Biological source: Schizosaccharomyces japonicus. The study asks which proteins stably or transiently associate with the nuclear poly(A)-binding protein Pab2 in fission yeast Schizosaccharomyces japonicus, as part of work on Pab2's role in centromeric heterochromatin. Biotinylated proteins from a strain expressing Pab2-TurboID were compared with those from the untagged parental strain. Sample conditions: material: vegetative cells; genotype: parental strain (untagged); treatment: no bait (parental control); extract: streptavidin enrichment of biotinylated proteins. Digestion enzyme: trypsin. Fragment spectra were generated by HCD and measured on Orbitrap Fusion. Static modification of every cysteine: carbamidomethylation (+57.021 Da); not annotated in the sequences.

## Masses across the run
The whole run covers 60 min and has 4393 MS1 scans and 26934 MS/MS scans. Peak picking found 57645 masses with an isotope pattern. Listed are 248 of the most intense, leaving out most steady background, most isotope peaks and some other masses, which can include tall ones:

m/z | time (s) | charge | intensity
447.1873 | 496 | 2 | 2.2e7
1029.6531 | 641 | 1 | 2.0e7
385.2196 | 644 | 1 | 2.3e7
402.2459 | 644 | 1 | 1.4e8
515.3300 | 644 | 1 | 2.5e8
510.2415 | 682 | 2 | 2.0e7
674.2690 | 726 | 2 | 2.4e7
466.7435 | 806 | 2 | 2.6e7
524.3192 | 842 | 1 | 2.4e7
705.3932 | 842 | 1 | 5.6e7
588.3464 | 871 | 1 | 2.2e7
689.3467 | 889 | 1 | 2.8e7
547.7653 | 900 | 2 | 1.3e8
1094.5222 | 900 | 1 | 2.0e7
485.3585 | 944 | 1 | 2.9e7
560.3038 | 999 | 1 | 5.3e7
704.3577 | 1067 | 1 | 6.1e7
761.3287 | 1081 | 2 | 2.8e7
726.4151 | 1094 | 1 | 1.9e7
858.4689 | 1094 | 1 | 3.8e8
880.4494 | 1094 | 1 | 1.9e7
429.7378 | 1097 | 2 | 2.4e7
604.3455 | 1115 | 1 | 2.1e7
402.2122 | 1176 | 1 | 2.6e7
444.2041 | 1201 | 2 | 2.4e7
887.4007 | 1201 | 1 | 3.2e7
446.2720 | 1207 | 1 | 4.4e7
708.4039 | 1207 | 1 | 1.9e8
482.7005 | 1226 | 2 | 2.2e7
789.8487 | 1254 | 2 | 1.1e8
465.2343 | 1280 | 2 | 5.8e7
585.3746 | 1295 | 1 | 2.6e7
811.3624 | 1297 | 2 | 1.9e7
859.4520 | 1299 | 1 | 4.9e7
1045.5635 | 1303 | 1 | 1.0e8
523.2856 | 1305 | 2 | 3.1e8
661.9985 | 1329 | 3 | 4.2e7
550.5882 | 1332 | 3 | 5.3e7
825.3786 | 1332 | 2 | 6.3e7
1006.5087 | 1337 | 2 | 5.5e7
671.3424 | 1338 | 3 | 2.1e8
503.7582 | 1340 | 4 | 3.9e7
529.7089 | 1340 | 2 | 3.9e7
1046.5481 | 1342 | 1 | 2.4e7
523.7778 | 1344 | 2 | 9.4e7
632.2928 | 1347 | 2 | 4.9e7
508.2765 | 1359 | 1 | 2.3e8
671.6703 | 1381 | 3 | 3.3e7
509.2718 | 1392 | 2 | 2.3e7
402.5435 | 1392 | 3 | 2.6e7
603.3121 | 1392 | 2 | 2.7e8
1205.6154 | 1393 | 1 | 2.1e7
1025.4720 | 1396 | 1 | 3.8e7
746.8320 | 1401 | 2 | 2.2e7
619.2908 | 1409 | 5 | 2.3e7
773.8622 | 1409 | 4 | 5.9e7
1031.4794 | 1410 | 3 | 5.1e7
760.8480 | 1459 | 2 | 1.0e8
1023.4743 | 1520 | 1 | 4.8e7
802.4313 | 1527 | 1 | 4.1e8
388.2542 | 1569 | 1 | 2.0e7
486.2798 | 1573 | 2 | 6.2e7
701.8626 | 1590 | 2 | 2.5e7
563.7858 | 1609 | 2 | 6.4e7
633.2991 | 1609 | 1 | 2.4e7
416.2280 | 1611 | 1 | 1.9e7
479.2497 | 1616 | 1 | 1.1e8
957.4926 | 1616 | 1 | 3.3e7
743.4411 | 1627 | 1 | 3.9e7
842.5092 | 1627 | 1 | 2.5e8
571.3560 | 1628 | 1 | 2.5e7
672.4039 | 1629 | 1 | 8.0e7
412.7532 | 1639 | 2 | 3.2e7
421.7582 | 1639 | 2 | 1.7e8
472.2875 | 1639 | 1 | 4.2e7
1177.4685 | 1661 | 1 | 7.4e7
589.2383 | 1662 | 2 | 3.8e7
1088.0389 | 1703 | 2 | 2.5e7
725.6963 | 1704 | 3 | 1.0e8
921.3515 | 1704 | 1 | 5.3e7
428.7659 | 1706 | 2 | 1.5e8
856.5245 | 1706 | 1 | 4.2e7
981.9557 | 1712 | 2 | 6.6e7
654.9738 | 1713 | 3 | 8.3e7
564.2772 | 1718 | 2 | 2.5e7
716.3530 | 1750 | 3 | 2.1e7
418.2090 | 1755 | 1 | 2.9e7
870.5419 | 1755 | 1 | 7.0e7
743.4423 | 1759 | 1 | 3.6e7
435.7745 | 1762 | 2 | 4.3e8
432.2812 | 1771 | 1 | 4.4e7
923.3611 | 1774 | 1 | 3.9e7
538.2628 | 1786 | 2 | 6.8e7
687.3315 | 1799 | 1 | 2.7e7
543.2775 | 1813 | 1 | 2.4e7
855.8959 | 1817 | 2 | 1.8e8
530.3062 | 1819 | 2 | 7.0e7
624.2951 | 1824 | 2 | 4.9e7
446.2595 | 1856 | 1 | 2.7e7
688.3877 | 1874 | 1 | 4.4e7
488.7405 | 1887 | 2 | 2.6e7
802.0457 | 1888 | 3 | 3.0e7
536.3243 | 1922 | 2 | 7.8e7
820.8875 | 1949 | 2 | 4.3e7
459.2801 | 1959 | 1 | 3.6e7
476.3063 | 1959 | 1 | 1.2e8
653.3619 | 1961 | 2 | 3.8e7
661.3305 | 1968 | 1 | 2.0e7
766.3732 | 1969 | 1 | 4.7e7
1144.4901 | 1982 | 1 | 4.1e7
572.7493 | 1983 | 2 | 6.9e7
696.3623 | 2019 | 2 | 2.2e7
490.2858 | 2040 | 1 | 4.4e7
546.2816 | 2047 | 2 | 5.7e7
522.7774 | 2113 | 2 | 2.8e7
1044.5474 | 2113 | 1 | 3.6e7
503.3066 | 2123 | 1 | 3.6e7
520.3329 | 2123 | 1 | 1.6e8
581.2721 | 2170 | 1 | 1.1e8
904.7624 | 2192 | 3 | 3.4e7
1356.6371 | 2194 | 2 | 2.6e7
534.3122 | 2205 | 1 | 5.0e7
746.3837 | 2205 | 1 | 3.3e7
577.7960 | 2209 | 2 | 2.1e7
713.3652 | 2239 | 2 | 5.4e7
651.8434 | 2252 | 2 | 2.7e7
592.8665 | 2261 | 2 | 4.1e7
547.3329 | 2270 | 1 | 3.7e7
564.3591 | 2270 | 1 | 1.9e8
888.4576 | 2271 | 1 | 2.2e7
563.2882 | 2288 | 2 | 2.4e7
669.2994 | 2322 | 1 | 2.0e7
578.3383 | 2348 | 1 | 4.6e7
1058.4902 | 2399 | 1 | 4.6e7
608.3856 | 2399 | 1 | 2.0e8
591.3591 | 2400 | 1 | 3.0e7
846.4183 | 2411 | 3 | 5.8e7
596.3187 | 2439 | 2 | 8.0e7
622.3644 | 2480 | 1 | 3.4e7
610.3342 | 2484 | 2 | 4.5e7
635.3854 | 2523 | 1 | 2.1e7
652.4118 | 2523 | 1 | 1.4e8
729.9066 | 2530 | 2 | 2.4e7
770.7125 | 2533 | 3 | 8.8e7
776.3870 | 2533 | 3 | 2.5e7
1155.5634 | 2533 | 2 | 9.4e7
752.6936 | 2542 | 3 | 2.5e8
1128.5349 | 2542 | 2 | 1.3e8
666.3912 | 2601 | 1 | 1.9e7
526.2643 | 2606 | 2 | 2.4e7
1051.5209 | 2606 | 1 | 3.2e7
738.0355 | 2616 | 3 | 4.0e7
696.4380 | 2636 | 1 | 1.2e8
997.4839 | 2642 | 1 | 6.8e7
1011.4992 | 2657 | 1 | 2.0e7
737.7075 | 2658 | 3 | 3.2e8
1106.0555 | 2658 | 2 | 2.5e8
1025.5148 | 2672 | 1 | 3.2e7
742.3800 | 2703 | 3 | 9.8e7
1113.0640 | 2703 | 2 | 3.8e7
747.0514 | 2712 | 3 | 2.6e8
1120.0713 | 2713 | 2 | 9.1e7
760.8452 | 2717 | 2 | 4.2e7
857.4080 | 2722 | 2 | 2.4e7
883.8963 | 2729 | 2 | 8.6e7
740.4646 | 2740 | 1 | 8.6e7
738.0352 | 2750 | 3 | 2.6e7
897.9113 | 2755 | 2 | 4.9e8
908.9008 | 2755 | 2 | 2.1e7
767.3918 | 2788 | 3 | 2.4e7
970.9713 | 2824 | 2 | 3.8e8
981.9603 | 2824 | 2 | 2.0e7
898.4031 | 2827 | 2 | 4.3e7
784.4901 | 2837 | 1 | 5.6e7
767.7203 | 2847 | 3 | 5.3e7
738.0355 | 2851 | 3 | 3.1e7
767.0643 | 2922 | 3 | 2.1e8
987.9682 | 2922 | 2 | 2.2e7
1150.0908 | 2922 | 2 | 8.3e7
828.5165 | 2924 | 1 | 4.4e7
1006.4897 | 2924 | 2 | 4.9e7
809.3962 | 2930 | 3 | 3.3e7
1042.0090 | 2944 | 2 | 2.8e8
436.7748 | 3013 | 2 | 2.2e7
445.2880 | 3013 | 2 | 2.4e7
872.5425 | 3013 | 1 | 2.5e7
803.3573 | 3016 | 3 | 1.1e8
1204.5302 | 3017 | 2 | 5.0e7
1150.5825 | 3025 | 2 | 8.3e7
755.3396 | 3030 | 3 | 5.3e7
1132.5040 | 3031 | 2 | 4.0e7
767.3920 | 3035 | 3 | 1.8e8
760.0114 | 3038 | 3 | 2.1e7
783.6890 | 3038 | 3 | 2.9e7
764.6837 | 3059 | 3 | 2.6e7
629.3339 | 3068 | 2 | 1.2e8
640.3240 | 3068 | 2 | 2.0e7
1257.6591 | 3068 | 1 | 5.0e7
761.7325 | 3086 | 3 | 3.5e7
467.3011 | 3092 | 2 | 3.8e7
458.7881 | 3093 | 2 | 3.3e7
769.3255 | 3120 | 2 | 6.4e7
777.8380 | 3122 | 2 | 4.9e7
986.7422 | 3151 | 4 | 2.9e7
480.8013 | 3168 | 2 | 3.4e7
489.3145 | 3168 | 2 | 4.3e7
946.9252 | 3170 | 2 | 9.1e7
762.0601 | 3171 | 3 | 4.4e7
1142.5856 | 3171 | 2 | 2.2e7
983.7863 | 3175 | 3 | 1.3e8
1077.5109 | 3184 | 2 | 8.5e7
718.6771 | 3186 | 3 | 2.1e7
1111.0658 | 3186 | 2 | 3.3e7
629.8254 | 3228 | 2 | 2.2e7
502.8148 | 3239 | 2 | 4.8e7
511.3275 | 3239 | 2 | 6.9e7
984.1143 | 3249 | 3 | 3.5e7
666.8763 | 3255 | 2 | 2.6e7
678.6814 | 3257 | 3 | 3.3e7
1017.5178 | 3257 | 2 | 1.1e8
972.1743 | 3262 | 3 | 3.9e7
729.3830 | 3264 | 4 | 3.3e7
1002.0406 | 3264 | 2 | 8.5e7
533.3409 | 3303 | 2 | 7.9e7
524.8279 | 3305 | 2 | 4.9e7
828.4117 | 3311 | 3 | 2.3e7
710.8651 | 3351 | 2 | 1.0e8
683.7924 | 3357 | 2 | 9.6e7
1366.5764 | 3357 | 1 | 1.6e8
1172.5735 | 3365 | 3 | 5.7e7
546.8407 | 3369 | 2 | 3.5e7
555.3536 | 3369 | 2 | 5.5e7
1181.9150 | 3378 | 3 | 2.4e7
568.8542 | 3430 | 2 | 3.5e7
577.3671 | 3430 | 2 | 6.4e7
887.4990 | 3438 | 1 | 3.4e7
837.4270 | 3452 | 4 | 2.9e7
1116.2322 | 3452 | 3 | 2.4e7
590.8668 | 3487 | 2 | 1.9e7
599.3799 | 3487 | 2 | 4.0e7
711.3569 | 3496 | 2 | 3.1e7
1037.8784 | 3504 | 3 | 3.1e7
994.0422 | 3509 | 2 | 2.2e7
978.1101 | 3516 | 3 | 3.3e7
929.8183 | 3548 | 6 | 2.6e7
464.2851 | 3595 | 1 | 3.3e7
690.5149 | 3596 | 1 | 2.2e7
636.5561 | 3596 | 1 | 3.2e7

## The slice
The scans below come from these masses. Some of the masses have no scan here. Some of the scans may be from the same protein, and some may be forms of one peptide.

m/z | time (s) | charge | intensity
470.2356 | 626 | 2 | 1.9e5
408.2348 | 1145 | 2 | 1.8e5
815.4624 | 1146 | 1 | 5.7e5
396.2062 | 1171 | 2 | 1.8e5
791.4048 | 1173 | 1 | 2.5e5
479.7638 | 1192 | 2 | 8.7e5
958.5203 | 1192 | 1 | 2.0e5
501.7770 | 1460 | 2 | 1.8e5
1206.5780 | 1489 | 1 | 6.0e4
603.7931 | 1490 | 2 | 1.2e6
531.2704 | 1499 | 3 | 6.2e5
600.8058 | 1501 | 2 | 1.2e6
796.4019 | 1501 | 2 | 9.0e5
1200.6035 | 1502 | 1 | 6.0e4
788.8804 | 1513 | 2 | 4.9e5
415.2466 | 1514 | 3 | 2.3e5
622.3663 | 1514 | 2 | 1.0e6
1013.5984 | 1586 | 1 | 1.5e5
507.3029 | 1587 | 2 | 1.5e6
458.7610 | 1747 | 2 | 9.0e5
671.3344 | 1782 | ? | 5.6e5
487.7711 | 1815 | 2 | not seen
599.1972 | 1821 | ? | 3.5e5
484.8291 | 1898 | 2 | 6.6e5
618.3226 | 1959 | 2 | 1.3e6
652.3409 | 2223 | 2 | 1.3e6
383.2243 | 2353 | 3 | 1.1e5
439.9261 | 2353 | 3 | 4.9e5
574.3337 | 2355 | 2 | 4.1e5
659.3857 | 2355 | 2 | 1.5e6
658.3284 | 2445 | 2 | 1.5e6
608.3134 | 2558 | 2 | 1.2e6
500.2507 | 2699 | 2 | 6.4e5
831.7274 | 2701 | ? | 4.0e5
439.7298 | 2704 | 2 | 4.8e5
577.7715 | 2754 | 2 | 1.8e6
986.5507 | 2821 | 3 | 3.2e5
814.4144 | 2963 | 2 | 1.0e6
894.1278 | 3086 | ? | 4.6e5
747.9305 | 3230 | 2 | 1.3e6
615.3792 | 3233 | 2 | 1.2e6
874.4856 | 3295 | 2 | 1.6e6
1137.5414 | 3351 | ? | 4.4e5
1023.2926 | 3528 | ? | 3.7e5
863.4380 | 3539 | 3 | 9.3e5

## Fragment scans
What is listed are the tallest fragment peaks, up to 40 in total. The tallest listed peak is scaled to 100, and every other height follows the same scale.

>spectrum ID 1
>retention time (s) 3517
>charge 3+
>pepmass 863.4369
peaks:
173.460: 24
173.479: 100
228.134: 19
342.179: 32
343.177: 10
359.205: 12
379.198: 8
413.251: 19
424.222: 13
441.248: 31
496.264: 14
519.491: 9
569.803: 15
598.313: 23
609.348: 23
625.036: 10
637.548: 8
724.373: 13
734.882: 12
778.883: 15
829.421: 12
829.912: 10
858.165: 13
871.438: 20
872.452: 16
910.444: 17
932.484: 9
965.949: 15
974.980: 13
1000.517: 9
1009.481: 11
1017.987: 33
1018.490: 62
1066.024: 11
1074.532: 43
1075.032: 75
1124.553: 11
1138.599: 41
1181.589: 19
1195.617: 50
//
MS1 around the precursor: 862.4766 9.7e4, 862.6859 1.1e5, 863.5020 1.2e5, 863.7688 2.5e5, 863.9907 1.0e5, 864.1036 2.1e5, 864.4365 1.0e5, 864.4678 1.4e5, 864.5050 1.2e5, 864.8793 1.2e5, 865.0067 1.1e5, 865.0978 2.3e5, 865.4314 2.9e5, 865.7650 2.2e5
Interpretation: LNNVLSQYTSCIGPGLFDIHSPR
Posterior probability: 0.99
From: 5-methyltetrahydropteroyltriglutamate--homocysteine S-methyltransferase (met26, B6K226)
Fragment assignments: 228.134 b2, 342.179 b3, 359.205 y3, 413.251 a4, 424.222 b4-NH3, 441.248 b4, 496.264 y4, 569.803 y10++, 598.313 y11++, 609.348 y5, 724.373 y6, 734.882 y13++, 871.438 y7, 910.444 y16++, 932.484 b8, 965.949 y17-NH3++, 1009.481 y18-NH3++, 1017.987 y18++, 1018.490 y18++ iso1, 1066.024 y19-NH3++, 1074.532 y19++, 1075.032 y19++ iso1, 1138.599 y10, 1195.617 y11

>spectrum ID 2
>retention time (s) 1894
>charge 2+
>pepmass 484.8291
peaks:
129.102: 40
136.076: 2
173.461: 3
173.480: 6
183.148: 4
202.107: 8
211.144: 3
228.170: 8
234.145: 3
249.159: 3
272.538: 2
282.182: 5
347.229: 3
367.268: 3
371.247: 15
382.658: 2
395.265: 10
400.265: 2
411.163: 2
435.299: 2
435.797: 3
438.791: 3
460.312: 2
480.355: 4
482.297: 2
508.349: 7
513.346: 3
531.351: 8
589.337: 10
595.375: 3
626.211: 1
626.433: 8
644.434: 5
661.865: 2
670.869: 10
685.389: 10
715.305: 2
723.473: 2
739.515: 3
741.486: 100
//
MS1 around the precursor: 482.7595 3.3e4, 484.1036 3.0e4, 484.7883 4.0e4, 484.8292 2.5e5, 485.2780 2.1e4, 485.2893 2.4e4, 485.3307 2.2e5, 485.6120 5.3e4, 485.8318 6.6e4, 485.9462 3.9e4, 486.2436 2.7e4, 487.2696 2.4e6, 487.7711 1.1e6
Interpretation: VKPIALLSK
Posterior probability: 0.99
From: 5-methyltetrahydropteroyltriglutamate--homocysteine S-methyltransferase (met26, B6K226)
Fragment assignments: 129.102 y1-H2O, 211.144 b2-NH3, 228.170 b2, 234.145 y2, 282.182 int(PIA), 347.229 y3, 371.247 y7++, 395.265 int(PIAL), 435.299 y8++, 460.312 y4, 508.349 int(PIALL), 531.351 y5, 644.434 y6, 723.473 y7-H2O, 741.486 y7

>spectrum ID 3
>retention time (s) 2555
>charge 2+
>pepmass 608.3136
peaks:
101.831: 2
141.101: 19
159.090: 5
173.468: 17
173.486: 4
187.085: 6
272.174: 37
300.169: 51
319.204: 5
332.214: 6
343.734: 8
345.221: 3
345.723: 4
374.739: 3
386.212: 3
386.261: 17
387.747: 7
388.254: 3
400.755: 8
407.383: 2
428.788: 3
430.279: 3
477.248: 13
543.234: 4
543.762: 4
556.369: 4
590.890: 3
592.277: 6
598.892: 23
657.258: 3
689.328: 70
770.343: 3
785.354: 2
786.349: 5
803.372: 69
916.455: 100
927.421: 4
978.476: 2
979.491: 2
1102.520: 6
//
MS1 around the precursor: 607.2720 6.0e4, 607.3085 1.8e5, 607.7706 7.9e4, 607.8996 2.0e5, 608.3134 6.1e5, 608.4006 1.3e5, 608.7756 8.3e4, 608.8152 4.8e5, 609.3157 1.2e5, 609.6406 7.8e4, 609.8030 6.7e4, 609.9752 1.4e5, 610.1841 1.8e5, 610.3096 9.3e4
Interpretation: LWINPDCGLK
Posterior probability: 0.99
From: 5-methyltetrahydropteroyltriglutamate--homocysteine S-methyltransferase (met26, B6K226)
Fragment assignments: 159.090 imm W, 272.174 a2, 300.169 b2, 477.248 y4, 592.277 y5, 689.328 y6, 785.354 y7-H2O, 786.349 y7-NH3, 803.372 y7, 916.455 y8

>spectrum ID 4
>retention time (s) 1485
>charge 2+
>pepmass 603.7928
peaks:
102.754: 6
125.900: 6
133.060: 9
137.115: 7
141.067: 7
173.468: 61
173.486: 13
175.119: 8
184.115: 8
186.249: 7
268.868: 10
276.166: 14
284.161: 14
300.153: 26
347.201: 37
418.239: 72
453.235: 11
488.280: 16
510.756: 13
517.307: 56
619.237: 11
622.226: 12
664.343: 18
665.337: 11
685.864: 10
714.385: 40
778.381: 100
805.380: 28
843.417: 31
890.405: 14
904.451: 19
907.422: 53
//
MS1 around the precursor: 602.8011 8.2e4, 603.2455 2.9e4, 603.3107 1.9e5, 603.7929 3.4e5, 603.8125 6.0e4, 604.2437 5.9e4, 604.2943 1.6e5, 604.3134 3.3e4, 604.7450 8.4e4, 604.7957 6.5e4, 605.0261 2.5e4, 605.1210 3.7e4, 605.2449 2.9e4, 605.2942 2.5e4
Interpretation: ADLENM(+15.99)VAATR
Posterior probability: 0.99
From: 5-methyltetrahydropteroyltriglutamate--homocysteine S-methyltransferase (met26, B6K226)
Fragment assignments: 175.119 y1, 276.166 y2, 300.153 b3, 347.201 y3, 418.239 y4, 510.756 y9++, 517.307 y5, 664.343 y6, 714.385 y7-CH4SO, 778.381 y7, 890.405 y8-NH3, 907.422 y8

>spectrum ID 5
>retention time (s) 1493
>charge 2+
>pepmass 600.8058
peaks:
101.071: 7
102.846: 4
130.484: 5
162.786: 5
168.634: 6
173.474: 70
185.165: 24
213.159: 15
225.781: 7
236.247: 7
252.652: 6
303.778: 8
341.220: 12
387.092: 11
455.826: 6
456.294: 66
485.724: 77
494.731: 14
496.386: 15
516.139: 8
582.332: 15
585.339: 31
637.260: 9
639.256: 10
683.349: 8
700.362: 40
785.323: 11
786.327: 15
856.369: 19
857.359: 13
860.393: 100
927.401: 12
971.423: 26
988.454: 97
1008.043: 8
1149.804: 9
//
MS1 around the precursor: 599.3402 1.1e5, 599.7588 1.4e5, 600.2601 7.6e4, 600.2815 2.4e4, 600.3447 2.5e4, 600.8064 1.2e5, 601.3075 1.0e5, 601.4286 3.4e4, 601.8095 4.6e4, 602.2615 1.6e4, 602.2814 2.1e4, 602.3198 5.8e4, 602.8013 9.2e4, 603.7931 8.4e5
Interpretation: VIQCDEPALR
Posterior probability: 0.99
From: 5-methyltetrahydropteroyltriglutamate--homocysteine S-methyltransferase (met26, B6K226)
Fragment assignments: 101.071 imm Q, 185.165 a2, 213.159 b2, 341.220 b3, 456.294 y4, 485.724 y8-H2O++, 494.731 y8++, 585.339 y5, 700.362 y6, 860.393 y7, 971.423 y8-NH3, 988.454 y8

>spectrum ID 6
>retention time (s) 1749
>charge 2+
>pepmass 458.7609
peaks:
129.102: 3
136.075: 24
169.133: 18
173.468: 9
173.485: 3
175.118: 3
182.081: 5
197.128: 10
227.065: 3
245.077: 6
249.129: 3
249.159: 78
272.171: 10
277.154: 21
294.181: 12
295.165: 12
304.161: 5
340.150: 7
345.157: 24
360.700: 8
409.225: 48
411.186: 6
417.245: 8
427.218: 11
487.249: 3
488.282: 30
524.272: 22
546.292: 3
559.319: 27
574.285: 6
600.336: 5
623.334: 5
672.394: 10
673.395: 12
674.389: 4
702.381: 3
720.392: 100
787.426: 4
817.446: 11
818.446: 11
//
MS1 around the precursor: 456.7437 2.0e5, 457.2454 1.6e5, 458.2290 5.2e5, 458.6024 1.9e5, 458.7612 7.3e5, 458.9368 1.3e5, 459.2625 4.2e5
Interpretation: VPPVTEFK
Posterior probability: 0.99
From: 5-methyltetrahydropteroyltriglutamate--homocysteine S-methyltransferase (met26, B6K226)
Fragment assignments: 129.102 y1-H2O, 169.133 a2, 197.128 b2, 277.154 y2-NH3, 294.181 b3, 360.700 y6++, 409.225 y7++, 427.218 int(PVTE), 524.272 y4, 574.285 int(PVTEF), 623.334 b6, 702.381 y6-H2O, 720.392 y6, 817.446 y7, 818.446 y7 iso1

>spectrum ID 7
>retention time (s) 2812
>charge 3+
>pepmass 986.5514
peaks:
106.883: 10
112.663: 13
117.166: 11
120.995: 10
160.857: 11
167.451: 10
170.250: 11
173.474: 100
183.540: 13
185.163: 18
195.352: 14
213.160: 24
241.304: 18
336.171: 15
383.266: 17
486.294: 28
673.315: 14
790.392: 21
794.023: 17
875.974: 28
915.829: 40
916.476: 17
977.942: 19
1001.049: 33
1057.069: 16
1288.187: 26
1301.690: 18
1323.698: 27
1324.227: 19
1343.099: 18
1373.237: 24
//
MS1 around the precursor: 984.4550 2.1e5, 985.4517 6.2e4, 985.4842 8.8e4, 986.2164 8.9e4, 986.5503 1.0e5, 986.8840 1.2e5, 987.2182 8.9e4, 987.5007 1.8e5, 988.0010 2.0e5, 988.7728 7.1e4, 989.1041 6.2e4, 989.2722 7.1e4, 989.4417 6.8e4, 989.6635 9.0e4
Interpretation: VIVASSSSILHIPHTLESETQIKPEIK via the M+1 peak
Posterior probability: 0.50
Competing matches: VIVASSSSILHIPHTLESETQ(+0.98)IKPEIK (confidence 0.10)
A deamidated peptide is hard to tell from a heavier isotope of the unmodified one.
From: 5-methyltetrahydropteroyltriglutamate--homocysteine S-methyltransferase (met26, B6K226), if the peptide is right
Fragment assignments (first sequence): 185.163 a2, 213.160 b2, 383.266 b4, 486.294 y4, 1001.049 b19++, 1057.069 y18++, 1301.690 y11

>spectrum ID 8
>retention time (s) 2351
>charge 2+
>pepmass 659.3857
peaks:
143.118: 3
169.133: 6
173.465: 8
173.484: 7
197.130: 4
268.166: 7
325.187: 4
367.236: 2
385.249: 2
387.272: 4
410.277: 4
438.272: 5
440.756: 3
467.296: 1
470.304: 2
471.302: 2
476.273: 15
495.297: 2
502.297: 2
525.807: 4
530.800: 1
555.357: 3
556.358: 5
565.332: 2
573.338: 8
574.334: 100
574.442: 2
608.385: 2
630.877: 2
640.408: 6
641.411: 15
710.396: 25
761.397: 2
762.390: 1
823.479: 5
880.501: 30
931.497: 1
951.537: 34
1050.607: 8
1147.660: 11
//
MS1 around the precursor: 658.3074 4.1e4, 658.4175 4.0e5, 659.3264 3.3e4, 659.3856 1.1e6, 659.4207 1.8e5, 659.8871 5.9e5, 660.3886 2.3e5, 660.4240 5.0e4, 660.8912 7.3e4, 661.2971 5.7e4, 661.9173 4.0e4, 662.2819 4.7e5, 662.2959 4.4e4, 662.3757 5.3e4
Interpretation: GLPVAGIHADLVR
Posterior probability: 0.99
From: 5-methyltetrahydropteroyltriglutamate--homocysteine S-methyltransferase (met26, B6K226)
Fragment assignments: 143.118 a2, 169.133 int(PV-CO), 197.130 int(PV), 268.166 b3, 325.187 int(PVAG), 367.236 b4, 387.272 y3, 410.277 a5, 438.272 b5, 440.756 y8++, 467.296 a6, 476.273 y9++, 495.297 b6, 502.297 y4, 525.807 y10++, 565.332 y11-H2O++, 573.338 y5, 574.334 y11++, 630.877 y12++, 710.396 y6, 823.479 y7, 880.501 y8, 931.497 b10, 951.537 y9, 1050.607 y10, 1147.660 y11

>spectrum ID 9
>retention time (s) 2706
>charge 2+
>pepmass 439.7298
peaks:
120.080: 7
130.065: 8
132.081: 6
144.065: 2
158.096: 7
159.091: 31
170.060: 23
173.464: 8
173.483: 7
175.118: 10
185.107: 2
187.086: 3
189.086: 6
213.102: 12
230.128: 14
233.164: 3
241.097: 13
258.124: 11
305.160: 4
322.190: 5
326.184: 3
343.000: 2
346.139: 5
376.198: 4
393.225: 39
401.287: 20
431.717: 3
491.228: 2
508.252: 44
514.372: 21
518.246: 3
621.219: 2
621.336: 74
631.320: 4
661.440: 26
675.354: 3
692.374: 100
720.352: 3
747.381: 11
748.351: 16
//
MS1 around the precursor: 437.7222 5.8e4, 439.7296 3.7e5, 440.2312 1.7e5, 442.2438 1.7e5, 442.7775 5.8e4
Interpretation: WAIDAFR
Posterior probability: 0.99
From: 5-methyltetrahydropteroyltriglutamate--homocysteine S-methyltransferase (met26, B6K226)
Fragment assignments: 120.080 imm F, 159.091 imm W, 175.118 y1, 230.128 a2, 258.124 b2, 305.160 y2-NH3, 322.190 y2, 376.198 y3-NH3, 393.225 y3, 491.228 y4-NH3, 508.252 y4, 621.336 y5, 692.374 y6

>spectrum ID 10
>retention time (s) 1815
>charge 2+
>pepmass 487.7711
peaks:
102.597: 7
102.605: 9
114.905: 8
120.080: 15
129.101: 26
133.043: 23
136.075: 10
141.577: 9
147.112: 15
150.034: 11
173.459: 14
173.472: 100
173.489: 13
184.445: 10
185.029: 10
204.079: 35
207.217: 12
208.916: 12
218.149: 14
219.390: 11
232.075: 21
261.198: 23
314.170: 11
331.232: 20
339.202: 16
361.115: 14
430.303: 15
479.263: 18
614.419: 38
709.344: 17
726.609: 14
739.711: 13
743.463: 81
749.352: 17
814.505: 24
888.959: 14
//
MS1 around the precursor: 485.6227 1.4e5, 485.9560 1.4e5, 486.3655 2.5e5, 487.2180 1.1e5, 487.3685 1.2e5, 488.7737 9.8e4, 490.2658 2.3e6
Interpretation: CAELAVIAK
Posterior probability: 0.99
From: 5-methyltetrahydropteroyltriglutamate--homocysteine S-methyltransferase (met26, B6K226)
Fragment assignments: 129.101 y1-H2O, 133.043 a1, 147.112 y1, 204.079 a2, 218.149 y2, 232.075 b2, 314.170 int(AEL), 331.232 y3, 361.115 b3, 430.303 y4, 479.263 prec-NH3++, 614.419 y6, 743.463 y7, 814.505 y8

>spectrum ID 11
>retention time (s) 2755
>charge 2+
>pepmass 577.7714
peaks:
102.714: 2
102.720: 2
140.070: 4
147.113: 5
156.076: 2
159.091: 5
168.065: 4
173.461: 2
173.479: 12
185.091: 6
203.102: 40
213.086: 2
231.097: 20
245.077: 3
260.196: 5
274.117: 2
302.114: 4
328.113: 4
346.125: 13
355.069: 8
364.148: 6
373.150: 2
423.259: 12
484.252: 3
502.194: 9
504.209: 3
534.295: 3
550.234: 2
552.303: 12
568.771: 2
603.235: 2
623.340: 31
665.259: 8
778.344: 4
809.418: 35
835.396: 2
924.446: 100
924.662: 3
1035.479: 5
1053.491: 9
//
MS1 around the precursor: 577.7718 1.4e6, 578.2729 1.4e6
Interpretation: TEDWAEYLK
Posterior probability: 0.99
From: 5-methyltetrahydropteroyltriglutamate--homocysteine S-methyltransferase (met26, B6K226)
Fragment assignments: 147.113 y1, 159.091 imm W, 203.102 a2, 213.086 b2-H2O, 231.097 b2, 245.077 int(ED), 260.196 y2, 274.117 int(DW-CO), 302.114 int(DW), 328.113 b3-H2O, 346.125 b3, 364.148 int(AEY), 373.150 int(DWA), 423.259 y3, 502.194 int(EDWA), 534.295 y4-H2O, 552.303 y4, 568.771 prec-H2O++, 603.235 b5, 623.340 y5, 809.418 y6, 924.446 y7, 1035.479 y8-H2O, 1053.491 y8

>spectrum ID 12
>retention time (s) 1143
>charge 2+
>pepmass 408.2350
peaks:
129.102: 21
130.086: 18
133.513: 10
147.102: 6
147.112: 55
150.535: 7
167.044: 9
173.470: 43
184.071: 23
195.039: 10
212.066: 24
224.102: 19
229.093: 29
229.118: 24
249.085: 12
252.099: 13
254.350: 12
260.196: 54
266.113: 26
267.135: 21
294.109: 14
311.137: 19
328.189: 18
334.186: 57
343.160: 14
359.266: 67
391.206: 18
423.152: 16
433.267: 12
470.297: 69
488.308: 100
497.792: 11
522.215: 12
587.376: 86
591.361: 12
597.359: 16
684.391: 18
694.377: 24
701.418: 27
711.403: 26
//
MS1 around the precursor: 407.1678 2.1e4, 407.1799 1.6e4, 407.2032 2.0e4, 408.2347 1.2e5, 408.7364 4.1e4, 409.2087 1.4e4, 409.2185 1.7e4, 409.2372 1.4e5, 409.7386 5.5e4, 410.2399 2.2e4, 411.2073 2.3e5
Interpretation: NNVEVLK
Posterior probability: 0.99
From: 5-methyltetrahydropteroyltriglutamate--homocysteine S-methyltransferase (met26, B6K226)
Fragment assignments: 129.102 y1-H2O, 130.086 y1-NH3, 147.112 y1, 212.066 b2-NH3, 229.093 b2, 229.118 int(VE), 260.196 y2, 311.137 b3-NH3, 328.189 int(VEV), 343.160 int(NVE), 359.266 y3, 470.297 y4-H2O, 488.308 y4, 587.376 y5, 684.391 y6-NH3, 701.418 y6

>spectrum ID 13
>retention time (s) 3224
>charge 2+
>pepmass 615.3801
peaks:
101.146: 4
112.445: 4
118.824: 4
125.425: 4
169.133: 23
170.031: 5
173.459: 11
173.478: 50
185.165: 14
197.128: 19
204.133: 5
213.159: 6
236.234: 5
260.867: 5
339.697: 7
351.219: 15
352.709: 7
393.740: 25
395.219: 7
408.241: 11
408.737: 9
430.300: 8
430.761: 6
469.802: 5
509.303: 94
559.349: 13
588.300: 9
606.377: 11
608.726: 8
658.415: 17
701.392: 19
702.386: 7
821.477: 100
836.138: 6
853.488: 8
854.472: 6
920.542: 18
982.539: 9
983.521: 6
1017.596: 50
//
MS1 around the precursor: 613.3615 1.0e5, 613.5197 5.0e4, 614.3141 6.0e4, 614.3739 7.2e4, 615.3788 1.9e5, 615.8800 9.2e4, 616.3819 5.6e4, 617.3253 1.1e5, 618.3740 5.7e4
Interpretation: LVPVYVELIGK
Posterior probability: 0.99
From: 5-methyltetrahydropteroyltriglutamate--homocysteine S-methyltransferase (met26, B6K226)
Fragment assignments: 169.133 int(VP-CO), 185.165 a2, 197.128 int(VP), 204.133 y2, 213.159 b2, 430.300 y4, 509.303 y9++, 559.349 y5, 588.300 int(PVYVE), 606.377 prec-H2O++, 658.415 y6, 821.477 y7, 920.542 y8, 1017.596 y9

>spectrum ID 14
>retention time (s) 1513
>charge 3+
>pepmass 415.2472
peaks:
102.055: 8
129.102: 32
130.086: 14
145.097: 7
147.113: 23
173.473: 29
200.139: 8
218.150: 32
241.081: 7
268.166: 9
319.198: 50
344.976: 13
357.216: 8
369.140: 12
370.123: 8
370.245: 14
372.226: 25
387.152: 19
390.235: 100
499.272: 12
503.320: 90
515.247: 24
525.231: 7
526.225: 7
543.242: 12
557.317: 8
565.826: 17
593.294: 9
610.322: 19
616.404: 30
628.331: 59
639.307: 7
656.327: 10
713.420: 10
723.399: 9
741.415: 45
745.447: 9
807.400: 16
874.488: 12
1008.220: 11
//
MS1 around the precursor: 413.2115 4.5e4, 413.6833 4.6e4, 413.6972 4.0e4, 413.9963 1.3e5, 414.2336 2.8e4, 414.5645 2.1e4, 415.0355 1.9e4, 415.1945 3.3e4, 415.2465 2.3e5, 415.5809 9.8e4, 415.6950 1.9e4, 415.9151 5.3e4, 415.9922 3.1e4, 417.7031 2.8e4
Interpretation: IKQEELLATAK
Posterior probability: 0.99
From: 5-methyltetrahydropteroyltriglutamate--homocysteine S-methyltransferase (met26, B6K226)
Fragment assignments: 102.055 imm E, 129.102 y1-H2O, 130.086 y1-NH3, 147.113 y1, 200.139 y2-H2O, 218.150 y2, 319.198 y3, 357.216 int(LATA), 369.140 int(QEE-H2O), 370.245 b3, 372.226 y4-H2O, 387.152 int(QEE), 390.235 y4, 503.320 y5, 515.247 int(KQEE), 557.317 y10-NH3++, 565.826 y10++, 610.322 b5-H2O, 616.404 y6, 628.331 b5, 713.420 a6, 723.399 b6-H2O, 741.415 b6, 745.447 y7, 874.488 y8

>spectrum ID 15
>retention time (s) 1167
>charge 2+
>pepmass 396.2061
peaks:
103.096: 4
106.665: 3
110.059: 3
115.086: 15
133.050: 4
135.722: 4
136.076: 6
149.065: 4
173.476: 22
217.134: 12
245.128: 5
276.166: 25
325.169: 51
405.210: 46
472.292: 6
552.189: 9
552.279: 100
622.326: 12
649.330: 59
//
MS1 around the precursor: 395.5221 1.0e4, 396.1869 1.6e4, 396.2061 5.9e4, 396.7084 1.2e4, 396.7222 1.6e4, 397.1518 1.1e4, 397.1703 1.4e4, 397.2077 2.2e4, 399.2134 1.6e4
Interpretation: AAPFETR
Posterior probability: 0.99
From: 5-methyltetrahydropteroyltriglutamate--homocysteine S-methyltransferase (met26, B6K226)
Fragment assignments: 115.086 a2, 217.134 int(PF-CO), 245.128 int(PF), 276.166 y2, 325.169 y5++, 405.210 y3, 552.279 y4, 649.330 y5

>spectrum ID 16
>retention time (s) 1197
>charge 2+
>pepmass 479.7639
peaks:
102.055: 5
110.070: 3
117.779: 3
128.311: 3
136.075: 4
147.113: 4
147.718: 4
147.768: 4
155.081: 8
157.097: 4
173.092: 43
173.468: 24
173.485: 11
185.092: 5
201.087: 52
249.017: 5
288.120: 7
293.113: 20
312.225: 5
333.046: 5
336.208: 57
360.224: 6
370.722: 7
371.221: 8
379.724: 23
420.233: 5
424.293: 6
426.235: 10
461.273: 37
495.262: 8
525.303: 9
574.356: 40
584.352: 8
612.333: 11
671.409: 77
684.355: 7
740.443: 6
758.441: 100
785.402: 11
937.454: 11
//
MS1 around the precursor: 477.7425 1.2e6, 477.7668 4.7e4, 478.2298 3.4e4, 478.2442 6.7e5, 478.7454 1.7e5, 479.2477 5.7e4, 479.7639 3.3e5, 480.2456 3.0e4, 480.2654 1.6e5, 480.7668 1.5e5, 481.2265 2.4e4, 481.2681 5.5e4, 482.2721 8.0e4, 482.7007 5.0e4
Interpretation: AESPITNVK
Posterior probability: 0.99
From: 5-methyltetrahydropteroyltriglutamate--homocysteine S-methyltransferase (met26, B6K226)
Fragment assignments: 102.055 imm E, 147.113 y1, 157.097 int(SP-CO), 173.092 a2, 185.092 int(SP), 201.087 b2, 288.120 b3, 336.208 y6++, 360.224 y3, 370.722 y7-H2O++, 379.724 y7++, 426.235 int(PITN), 461.273 y4, 525.303 int(PITNV), 574.356 y5, 671.409 y6, 758.441 y7

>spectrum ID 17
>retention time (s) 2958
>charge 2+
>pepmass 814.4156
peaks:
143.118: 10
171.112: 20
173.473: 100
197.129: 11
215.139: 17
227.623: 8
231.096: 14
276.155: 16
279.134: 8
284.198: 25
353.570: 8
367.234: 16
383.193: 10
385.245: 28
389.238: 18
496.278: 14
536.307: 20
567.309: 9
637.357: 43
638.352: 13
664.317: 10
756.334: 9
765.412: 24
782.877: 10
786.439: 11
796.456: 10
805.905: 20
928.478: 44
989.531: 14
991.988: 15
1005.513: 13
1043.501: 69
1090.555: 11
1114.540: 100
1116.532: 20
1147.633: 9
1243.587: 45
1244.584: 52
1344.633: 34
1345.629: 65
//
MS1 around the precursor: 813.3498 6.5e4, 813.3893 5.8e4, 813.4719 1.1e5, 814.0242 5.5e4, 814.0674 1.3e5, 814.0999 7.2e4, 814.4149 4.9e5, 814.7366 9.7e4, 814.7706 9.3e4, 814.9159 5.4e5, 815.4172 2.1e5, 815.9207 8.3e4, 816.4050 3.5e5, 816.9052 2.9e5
Interpretation: GLITEADYQTFIEK
Posterior probability: 0.99
From: 5-methyltetrahydropteroyltriglutamate--homocysteine S-methyltransferase (met26, B6K226)
Fragment assignments: 143.118 a2, 171.112 b2, 197.129 int(IT-H2O), 215.139 int(IT), 231.096 int(TE), 276.155 y2, 284.198 b3, 367.234 b4-H2O, 385.245 b4, 389.238 y3, 496.278 b5-H2O, 536.307 y4, 567.309 b6-H2O, 637.357 y5, 765.412 y6, 805.905 prec-NH3++, 928.478 y7, 1043.501 y8, 1114.540 y9, 1243.587 y10, 1244.584 y10 iso1, 1344.633 y11

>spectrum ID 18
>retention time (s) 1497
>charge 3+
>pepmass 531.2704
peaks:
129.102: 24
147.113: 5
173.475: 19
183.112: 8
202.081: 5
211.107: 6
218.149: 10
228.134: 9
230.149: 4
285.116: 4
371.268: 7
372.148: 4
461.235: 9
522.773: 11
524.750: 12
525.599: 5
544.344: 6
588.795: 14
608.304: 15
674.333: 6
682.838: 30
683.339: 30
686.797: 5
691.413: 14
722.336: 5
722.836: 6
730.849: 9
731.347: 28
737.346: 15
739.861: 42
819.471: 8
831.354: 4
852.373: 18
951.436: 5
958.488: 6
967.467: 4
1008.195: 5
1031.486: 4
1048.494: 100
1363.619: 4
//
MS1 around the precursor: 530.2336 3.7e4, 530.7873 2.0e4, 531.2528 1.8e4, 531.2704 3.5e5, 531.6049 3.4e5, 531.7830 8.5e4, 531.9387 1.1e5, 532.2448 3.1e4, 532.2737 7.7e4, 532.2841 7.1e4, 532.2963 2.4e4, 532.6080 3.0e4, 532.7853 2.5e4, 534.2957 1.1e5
Interpretation: LNSTKPVDEFNEAK
Posterior probability: 0.99
From: 5-methyltetrahydropteroyltriglutamate--homocysteine S-methyltransferase (met26, B6K226)
Fragment assignments: 129.102 y1-H2O, 147.113 y1, 202.081 int(NS), 211.107 b2-NH3, 218.149 y2, 228.134 b2, 230.149 int(TK), 461.235 y4, 524.750 y9++, 525.599 prec-NH3+++, 588.795 y10++, 608.304 y5, 682.838 y12++, 683.339 y12++ iso1, 730.849 y13-H2O++, 731.347 y13-NH3++, 737.346 y6, 739.861 y13++, 852.373 y7, 951.436 y8, 967.467 b9-NH3, 1048.494 y9

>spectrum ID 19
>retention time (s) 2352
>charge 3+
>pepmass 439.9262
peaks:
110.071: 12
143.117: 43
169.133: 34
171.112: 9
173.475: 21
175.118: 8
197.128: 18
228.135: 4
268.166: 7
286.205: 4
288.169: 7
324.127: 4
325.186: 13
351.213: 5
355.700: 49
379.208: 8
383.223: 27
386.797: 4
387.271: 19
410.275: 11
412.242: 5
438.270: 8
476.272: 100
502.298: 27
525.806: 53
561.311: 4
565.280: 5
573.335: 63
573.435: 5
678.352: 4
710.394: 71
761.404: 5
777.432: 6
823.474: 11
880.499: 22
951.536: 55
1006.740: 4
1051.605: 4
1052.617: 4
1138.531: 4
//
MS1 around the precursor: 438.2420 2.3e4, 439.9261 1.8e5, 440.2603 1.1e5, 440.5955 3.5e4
Same neutral mass as scan 8, at another charge and at about the same time. The peaks in common include that scan's y4, y5, y6, y7, y8, y9, y9++ and y10++.
Interpretation: GLPVAGIHADLVR
Posterior probability: 0.99
From: 5-methyltetrahydropteroyltriglutamate--homocysteine S-methyltransferase (met26, B6K226)
Fragment assignments: 110.071 imm H, 143.117 a2, 169.133 int(PV-CO), 171.112 b2, 175.118 y1, 197.128 int(PV), 228.135 int(VAG), 268.166 b3, 324.127 int(HAD), 325.186 int(PVAG), 355.700 y6++, 379.208 int(AGIH), 383.223 y11+++, 387.271 y3, 410.275 a5, 412.242 y7++, 438.270 b5, 476.272 y9++, 502.298 y4, 525.806 y10++, 573.335 y5, 710.394 y6, 823.474 y7, 880.499 y8, 951.536 y9

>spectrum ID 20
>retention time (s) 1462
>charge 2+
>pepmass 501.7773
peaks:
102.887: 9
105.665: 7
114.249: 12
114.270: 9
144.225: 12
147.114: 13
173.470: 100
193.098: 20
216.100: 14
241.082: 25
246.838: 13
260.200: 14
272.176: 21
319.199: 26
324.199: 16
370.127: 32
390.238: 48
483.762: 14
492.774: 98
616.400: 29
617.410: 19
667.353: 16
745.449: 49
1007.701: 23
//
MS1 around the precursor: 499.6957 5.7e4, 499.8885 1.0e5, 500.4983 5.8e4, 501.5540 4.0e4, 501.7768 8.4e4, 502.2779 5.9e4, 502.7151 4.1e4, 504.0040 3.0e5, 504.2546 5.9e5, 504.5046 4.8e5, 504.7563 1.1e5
Against scan 14, this peptide measures about 241.18 Da lighter. The peaks in common include scan 14's y1, y3, y4, y6 and y7.
Interpretation: QEELLATAK
Posterior probability: 0.90
From: 5-methyltetrahydropteroyltriglutamate--homocysteine S-methyltransferase (met26, B6K226)
Fragment assignments: 147.114 y1, 241.082 b2-NH3, 319.199 y3, 370.127 b3-NH3, 390.238 y4, 492.774 prec-H2O++, 616.400 y6, 745.449 y7

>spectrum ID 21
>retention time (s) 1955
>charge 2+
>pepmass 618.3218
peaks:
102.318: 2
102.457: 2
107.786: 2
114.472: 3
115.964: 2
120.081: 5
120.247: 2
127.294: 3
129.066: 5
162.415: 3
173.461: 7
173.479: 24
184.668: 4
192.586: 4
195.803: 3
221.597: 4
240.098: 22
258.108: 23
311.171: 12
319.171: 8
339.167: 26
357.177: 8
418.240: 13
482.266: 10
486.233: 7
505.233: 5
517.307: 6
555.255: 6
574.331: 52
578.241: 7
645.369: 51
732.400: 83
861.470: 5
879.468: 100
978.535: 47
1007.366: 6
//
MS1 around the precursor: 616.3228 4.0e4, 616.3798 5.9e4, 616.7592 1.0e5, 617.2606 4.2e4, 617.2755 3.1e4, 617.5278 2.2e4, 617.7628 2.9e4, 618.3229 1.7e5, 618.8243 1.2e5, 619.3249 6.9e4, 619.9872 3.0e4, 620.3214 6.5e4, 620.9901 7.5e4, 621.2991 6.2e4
Interpretation: EQVFSAGVVSGR
Posterior probability: 0.99
From: 5-methyltetrahydropteroyltriglutamate--homocysteine S-methyltransferase (met26, B6K226)
Fragment assignments: 120.081 imm F, 129.066 int(AG), 240.098 b2-H2O, 258.108 b2, 319.171 y3, 339.167 b3-H2O, 357.177 b3, 418.240 y4, 486.233 b4-H2O, 517.307 y5, 574.331 y6, 645.369 y7, 732.400 y8, 879.468 y9, 978.535 y10

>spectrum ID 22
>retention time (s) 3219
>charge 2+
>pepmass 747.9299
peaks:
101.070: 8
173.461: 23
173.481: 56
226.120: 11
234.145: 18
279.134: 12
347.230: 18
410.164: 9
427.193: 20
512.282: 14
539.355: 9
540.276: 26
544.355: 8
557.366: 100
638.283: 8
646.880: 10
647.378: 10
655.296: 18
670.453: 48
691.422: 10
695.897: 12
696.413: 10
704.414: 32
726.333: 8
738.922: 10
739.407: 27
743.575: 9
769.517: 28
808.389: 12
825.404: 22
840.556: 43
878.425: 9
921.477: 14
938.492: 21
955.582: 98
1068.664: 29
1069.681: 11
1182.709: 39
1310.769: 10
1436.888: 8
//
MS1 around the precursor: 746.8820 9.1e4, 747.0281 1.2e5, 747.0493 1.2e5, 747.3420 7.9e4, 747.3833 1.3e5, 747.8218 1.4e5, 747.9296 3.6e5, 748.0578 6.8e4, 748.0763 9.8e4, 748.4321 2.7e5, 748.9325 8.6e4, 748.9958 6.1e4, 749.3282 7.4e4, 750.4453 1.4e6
Interpretation: SPQNLDAVLPILSK
Posterior probability: 0.99
From: 5-methyltetrahydropteroyltriglutamate--homocysteine S-methyltransferase (met26, B6K226)
Fragment assignments: 101.070 imm Q, 226.120 int(PQ), 234.145 y2, 347.230 y3, 410.164 b4-NH3, 427.193 b4, 512.282 a5, 539.355 y5-H2O, 540.276 b5, 557.366 y5, 638.283 b6-NH3, 646.880 y12-H2O++, 647.378 y12-NH3++, 670.453 y6, 695.897 y13-NH3++, 704.414 y13++, 726.333 b7, 738.922 prec-H2O++, 739.407 prec-NH3++, 769.517 y7, 808.389 b8-NH3, 825.404 b8, 840.556 y8, 921.477 b9-NH3, 938.492 b9, 955.582 y9, 1068.664 y10, 1182.709 y11, 1310.769 y12

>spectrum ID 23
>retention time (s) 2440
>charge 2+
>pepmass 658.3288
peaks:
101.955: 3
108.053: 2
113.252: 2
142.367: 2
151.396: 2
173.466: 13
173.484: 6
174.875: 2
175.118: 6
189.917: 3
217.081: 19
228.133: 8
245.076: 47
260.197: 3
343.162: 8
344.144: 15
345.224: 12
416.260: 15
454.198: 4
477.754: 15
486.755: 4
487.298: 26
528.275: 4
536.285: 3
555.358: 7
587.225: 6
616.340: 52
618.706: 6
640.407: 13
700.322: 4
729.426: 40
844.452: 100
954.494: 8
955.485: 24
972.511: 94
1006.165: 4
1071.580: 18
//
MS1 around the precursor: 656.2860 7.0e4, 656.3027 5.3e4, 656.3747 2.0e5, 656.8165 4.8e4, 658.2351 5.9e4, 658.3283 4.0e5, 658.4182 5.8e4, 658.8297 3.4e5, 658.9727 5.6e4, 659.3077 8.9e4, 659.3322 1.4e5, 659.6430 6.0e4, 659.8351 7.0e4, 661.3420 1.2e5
Interpretation: DEVQDLEAAGIR
Posterior probability: 0.99
From: 5-methyltetrahydropteroyltriglutamate--homocysteine S-methyltransferase (met26, B6K226)
Fragment assignments: 175.118 y1, 217.081 a2, 228.133 int(VQ), 245.076 b2, 343.162 int(VQD), 344.144 b3, 345.224 y3, 416.260 y4, 454.198 b4-H2O, 477.754 y9-H2O++, 486.755 y9++, 487.298 y5, 536.285 y10++, 587.225 b5, 616.340 y6, 700.322 b6, 729.426 y7, 844.452 y8, 954.494 y9-H2O, 955.485 y9-NH3, 972.511 y9, 1071.580 y10

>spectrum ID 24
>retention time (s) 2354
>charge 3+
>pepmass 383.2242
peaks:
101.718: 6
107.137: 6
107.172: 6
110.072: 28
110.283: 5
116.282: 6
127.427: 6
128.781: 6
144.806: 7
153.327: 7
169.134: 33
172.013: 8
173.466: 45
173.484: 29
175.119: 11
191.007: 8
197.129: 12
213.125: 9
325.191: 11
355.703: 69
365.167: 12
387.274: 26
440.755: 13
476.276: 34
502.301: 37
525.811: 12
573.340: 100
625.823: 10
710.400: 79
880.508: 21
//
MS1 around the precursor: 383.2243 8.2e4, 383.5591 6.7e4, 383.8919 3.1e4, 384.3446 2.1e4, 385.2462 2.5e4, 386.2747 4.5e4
Relative to scan 19, the neutral mass is about 170.11 Da lighter. The two peak together, so the shorter may have broken off the longer in the ion source. The peaks in common include scan 19's y3, y4, y5, y6, y6++, y8, y9++ and y10++.
Interpretation: PVAGIHADLVR
Posterior probability: 0.99
From: 5-methyltetrahydropteroyltriglutamate--homocysteine S-methyltransferase (met26, B6K226)
Fragment assignments: 110.072 imm H, 169.134 a2, 175.119 y1, 197.129 b2, 325.191 b4, 355.703 y6++, 387.274 y3, 440.755 y8++, 476.276 y9++, 502.301 y4, 525.811 y10++, 573.340 y5, 710.400 y6, 880.508 y8

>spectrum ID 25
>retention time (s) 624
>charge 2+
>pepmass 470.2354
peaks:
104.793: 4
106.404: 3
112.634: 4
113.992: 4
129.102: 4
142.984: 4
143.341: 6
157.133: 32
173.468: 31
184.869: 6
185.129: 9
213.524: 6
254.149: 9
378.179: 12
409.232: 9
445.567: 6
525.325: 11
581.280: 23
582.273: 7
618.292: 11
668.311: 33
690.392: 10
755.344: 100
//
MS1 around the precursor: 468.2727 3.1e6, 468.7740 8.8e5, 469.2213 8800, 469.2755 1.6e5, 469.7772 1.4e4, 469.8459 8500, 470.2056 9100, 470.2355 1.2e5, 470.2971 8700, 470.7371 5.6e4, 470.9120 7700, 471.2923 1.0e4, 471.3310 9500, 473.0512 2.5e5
Interpretation: unassigned

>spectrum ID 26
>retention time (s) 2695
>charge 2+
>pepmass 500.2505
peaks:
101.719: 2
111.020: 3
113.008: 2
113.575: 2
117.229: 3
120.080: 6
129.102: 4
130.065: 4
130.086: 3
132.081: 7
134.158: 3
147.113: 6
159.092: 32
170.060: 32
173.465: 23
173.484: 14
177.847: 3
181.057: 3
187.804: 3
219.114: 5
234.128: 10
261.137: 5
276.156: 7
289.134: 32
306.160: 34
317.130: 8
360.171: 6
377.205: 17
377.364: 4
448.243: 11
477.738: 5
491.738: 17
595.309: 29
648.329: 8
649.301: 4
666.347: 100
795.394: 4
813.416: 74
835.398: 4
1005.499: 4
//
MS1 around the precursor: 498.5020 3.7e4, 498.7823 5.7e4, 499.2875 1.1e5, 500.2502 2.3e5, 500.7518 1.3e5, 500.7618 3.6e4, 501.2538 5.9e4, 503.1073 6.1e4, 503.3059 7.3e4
Interpretation: WFAFATEK
Posterior probability: 0.99
From: 5-methyltetrahydropteroyltriglutamate--homocysteine S-methyltransferase (met26, B6K226)
Fragment assignments: 120.080 imm F, 129.102 y1-H2O, 130.086 y1-NH3, 147.113 y1, 159.092 imm W, 219.114 int(FA), 276.156 y2, 306.160 a2, 377.205 y3, 448.243 y4, 491.738 prec-NH3++, 595.309 y5, 666.347 y6, 813.416 y7

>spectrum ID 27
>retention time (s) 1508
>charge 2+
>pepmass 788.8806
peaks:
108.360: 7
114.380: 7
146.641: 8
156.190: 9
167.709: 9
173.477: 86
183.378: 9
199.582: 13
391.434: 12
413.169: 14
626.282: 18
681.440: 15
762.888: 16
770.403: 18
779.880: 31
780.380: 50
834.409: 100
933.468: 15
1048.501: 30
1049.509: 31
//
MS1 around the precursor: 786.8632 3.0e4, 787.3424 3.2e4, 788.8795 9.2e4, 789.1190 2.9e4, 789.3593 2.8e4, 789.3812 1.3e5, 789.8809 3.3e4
Interpretation: QEATVDVPSQEM(+15.99)VK
Posterior probability: 0.60
From: 5-methyltetrahydropteroyltriglutamate--homocysteine S-methyltransferase (met26, B6K226), if the peptide is right
Fragment assignments: 413.169 b4-NH3, 626.282 b6-H2O, 770.403 y7-CH4SO, 779.880 prec-H2O++, 780.380 prec-NH3++, 834.409 y7, 933.468 y8, 1048.501 y9, 1049.509 y9 iso1

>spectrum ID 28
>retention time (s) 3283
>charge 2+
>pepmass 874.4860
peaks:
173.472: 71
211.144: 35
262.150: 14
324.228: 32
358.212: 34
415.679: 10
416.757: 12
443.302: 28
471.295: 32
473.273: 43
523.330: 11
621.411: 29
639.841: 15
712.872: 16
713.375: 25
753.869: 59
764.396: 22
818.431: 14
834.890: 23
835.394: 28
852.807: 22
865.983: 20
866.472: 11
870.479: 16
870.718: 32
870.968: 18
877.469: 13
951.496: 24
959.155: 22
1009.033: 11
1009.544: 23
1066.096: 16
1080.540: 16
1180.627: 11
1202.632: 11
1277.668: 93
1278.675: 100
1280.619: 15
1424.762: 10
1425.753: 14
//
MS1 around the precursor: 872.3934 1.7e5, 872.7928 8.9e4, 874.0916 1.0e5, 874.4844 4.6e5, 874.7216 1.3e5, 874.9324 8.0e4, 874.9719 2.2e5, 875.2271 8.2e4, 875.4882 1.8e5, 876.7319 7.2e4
Interpretation: LPLFPTTTIGSFPQTK
Posterior probability: 0.90
From: 5-methyltetrahydropteroyltriglutamate--homocysteine S-methyltransferase (met26, B6K226)
Fragment assignments: 211.144 b2, 324.228 b3, 358.212 y3-H2O, 443.302 a4, 471.295 b4, 473.273 y4, 712.872 y13++, 713.375 y13++ iso1, 764.396 y7, 865.983 prec-NH3++, 877.469 y8, 1180.627 y11, 1277.668 y12, 1278.675 y12 iso1, 1424.762 y13, 1425.753 y13 iso1

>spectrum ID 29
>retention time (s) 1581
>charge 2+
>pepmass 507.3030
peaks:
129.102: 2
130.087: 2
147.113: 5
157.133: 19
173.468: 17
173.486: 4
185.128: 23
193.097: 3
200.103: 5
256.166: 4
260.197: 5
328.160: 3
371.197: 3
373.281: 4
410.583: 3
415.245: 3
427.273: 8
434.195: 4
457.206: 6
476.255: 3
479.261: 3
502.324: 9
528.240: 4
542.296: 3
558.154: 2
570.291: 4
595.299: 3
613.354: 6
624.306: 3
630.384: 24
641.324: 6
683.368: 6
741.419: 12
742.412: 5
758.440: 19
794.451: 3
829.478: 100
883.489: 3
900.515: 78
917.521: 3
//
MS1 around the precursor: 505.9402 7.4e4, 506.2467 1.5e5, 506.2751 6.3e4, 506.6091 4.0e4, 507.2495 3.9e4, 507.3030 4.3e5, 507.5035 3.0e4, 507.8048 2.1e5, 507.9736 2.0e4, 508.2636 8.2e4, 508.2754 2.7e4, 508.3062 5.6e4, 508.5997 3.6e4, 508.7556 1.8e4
Interpretation: IAAQQEILK
Posterior probability: 0.99
From: 5-methyltetrahydropteroyltriglutamate--homocysteine S-methyltransferase (met26, B6K226)
Fragment assignments: 129.102 y1-H2O, 130.087 y1-NH3, 147.113 y1, 157.133 a2, 185.128 b2, 200.103 int(AQ), 256.166 b3, 260.197 y2, 328.160 int(AQQ), 373.281 y3, 415.245 y7++, 457.206 int(AQQE), 502.324 y4, 613.354 y5-NH3, 630.384 y5, 641.324 b6, 741.419 y6-NH3, 758.440 y6, 829.478 y7, 883.489 y8-NH3, 900.515 y8

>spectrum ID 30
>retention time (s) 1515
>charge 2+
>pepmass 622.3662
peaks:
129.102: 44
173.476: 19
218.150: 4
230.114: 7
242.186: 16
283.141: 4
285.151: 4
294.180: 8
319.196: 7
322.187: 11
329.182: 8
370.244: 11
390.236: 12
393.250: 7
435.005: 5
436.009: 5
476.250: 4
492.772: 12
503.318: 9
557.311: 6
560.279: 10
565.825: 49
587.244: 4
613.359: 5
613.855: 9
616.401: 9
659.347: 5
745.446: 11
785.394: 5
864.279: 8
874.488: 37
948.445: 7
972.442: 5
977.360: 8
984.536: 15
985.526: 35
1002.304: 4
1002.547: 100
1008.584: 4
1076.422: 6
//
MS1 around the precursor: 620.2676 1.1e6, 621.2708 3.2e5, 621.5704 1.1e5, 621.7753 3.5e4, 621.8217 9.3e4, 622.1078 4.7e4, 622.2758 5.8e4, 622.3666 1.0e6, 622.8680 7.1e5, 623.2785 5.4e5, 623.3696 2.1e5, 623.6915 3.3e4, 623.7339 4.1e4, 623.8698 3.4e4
Same neutral mass as scan 14, in a different charge state and at about the same time. The peaks in common include scan 14's y2, y3, y4, y5, y6, y7, y8 and y10++.
Interpretation: IKQEELLATAK
Posterior probability: 0.99
From: 5-methyltetrahydropteroyltriglutamate--homocysteine S-methyltransferase (met26, B6K226)
Fragment assignments: 129.102 y1-H2O, 218.150 y2, 242.186 b2, 319.196 y3, 370.244 b3, 390.236 y4, 492.772 y9-H2O++, 503.318 y5, 557.311 y10-NH3++, 565.825 y10++, 613.359 prec-H2O++, 613.855 prec-NH3++, 616.401 y6, 745.446 y7, 874.488 y8, 984.536 y9-H2O, 985.526 y9-NH3, 1002.547 y9

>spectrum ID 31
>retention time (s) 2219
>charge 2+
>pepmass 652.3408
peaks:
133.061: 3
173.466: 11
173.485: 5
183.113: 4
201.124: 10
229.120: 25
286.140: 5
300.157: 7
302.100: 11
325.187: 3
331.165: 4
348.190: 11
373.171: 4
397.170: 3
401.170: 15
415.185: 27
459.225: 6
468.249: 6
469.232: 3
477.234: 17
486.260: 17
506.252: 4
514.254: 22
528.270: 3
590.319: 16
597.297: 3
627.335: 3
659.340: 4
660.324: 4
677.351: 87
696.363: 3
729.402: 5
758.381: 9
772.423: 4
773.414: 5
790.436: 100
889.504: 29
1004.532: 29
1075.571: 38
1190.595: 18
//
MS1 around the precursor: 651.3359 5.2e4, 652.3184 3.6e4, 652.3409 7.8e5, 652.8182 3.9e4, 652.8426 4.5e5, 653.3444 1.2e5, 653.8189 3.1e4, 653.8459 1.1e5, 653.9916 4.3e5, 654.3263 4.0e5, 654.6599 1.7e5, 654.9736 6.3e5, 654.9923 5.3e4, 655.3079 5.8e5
Interpretation: LDADVISIENSK
Posterior probability: 0.99
From: 5-methyltetrahydropteroyltriglutamate--homocysteine S-methyltransferase (met26, B6K226)
Fragment assignments: 201.124 a2, 229.120 b2, 286.140 int(ADV), 300.157 b3, 302.100 int(DAD), 331.165 y3-NH3, 348.190 y3, 397.170 b4-H2O, 401.170 int(DADV), 415.185 b4, 459.225 y4-H2O, 477.234 y4, 486.260 a5, 514.254 b5, 590.319 y5, 627.335 b6, 659.340 y6-H2O, 660.324 y6-NH3, 677.351 y6, 696.363 b7-H2O, 772.423 y7-H2O, 773.414 y7-NH3, 790.436 y7, 889.504 y8, 1004.532 y9, 1075.571 y10, 1190.595 y11

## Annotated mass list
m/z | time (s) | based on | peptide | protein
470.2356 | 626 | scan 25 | unknown | -
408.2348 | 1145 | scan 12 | NNVEVLK | met26
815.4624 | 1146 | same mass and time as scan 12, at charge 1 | NNVEVLK | met26
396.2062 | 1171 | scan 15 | AAPFETR | met26
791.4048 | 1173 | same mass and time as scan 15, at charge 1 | AAPFETR | met26
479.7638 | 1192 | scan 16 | AESPITNVK | met26
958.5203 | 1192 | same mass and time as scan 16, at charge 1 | AESPITNVK | met26
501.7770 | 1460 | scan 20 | QEELLATAK | met26
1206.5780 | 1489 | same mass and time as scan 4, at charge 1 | ADLENM(+15.99)VAATR | met26
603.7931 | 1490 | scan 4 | ADLENM(+15.99)VAATR | met26
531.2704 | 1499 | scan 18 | LNSTKPVDEFNEAK | met26
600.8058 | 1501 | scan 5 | VIQCDEPALR | met26
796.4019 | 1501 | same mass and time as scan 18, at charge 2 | LNSTKPVDEFNEAK | met26
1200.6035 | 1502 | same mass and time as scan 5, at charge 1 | VIQCDEPALR | met26
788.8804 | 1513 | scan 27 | QEATVDVPSQEM(+15.99)VK (uncertain) | met26, if the peptide is right
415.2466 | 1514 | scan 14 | IKQEELLATAK | met26
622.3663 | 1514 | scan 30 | IKQEELLATAK | met26
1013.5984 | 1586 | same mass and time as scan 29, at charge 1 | IAAQQEILK | met26
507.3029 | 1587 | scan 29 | IAAQQEILK | met26
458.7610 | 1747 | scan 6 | VPPVTEFK | met26
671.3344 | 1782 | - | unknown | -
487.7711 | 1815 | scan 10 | CAELAVIAK | met26
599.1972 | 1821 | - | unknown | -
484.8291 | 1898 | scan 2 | VKPIALLSK | met26
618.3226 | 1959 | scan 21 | EQVFSAGVVSGR | met26
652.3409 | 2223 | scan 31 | LDADVISIENSK | met26
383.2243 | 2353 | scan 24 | PVAGIHADLVR | met26
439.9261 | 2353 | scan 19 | GLPVAGIHADLVR | met26
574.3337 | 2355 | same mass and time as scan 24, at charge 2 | PVAGIHADLVR | met26
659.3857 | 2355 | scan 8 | GLPVAGIHADLVR | met26
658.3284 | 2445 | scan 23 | DEVQDLEAAGIR | met26
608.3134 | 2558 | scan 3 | LWINPDCGLK | met26
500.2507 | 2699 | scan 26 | WFAFATEK | met26
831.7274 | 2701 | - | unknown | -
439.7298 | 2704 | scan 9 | WAIDAFR | met26
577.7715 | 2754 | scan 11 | TEDWAEYLK | met26
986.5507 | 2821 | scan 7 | VIVASSSSILHIPHTLESETQIKPEIK via the M+1 peak (uncertain) | met26, if the peptide is right
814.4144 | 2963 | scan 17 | GLITEADYQTFIEK | met26
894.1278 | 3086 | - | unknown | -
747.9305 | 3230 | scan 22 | SPQNLDAVLPILSK | met26
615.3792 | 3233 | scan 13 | LVPVYVELIGK | met26
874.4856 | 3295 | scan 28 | LPLFPTTTIGSFPQTK | met26
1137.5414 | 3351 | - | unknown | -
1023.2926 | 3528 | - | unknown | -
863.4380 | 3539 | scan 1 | LNNVLSQYTSCIGPGLFDIHSPR | met26

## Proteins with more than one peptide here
- Scans 1, 2, 3, 4, 5, 6, 8, 9, 10, 11, 12, 13, 14, 15, 16, 17, 18, 19, 20, 21, 22, 23, 24, 26, 28, 29, 30 and 31: 26 peptides of 5-methyltetrahydropteroyltriglutamate--homocysteine S-methyltransferase (met26, B6K226). These scans cover residues 81-91, 187-200, 228-247, 300-345, 399-415, 439-447, 464-495, 507-520, 640-661, 668-683, 714-725, 730-760, 775-784 and 793-803 of its 810 residues. Scans 7 and 27 may belong here too.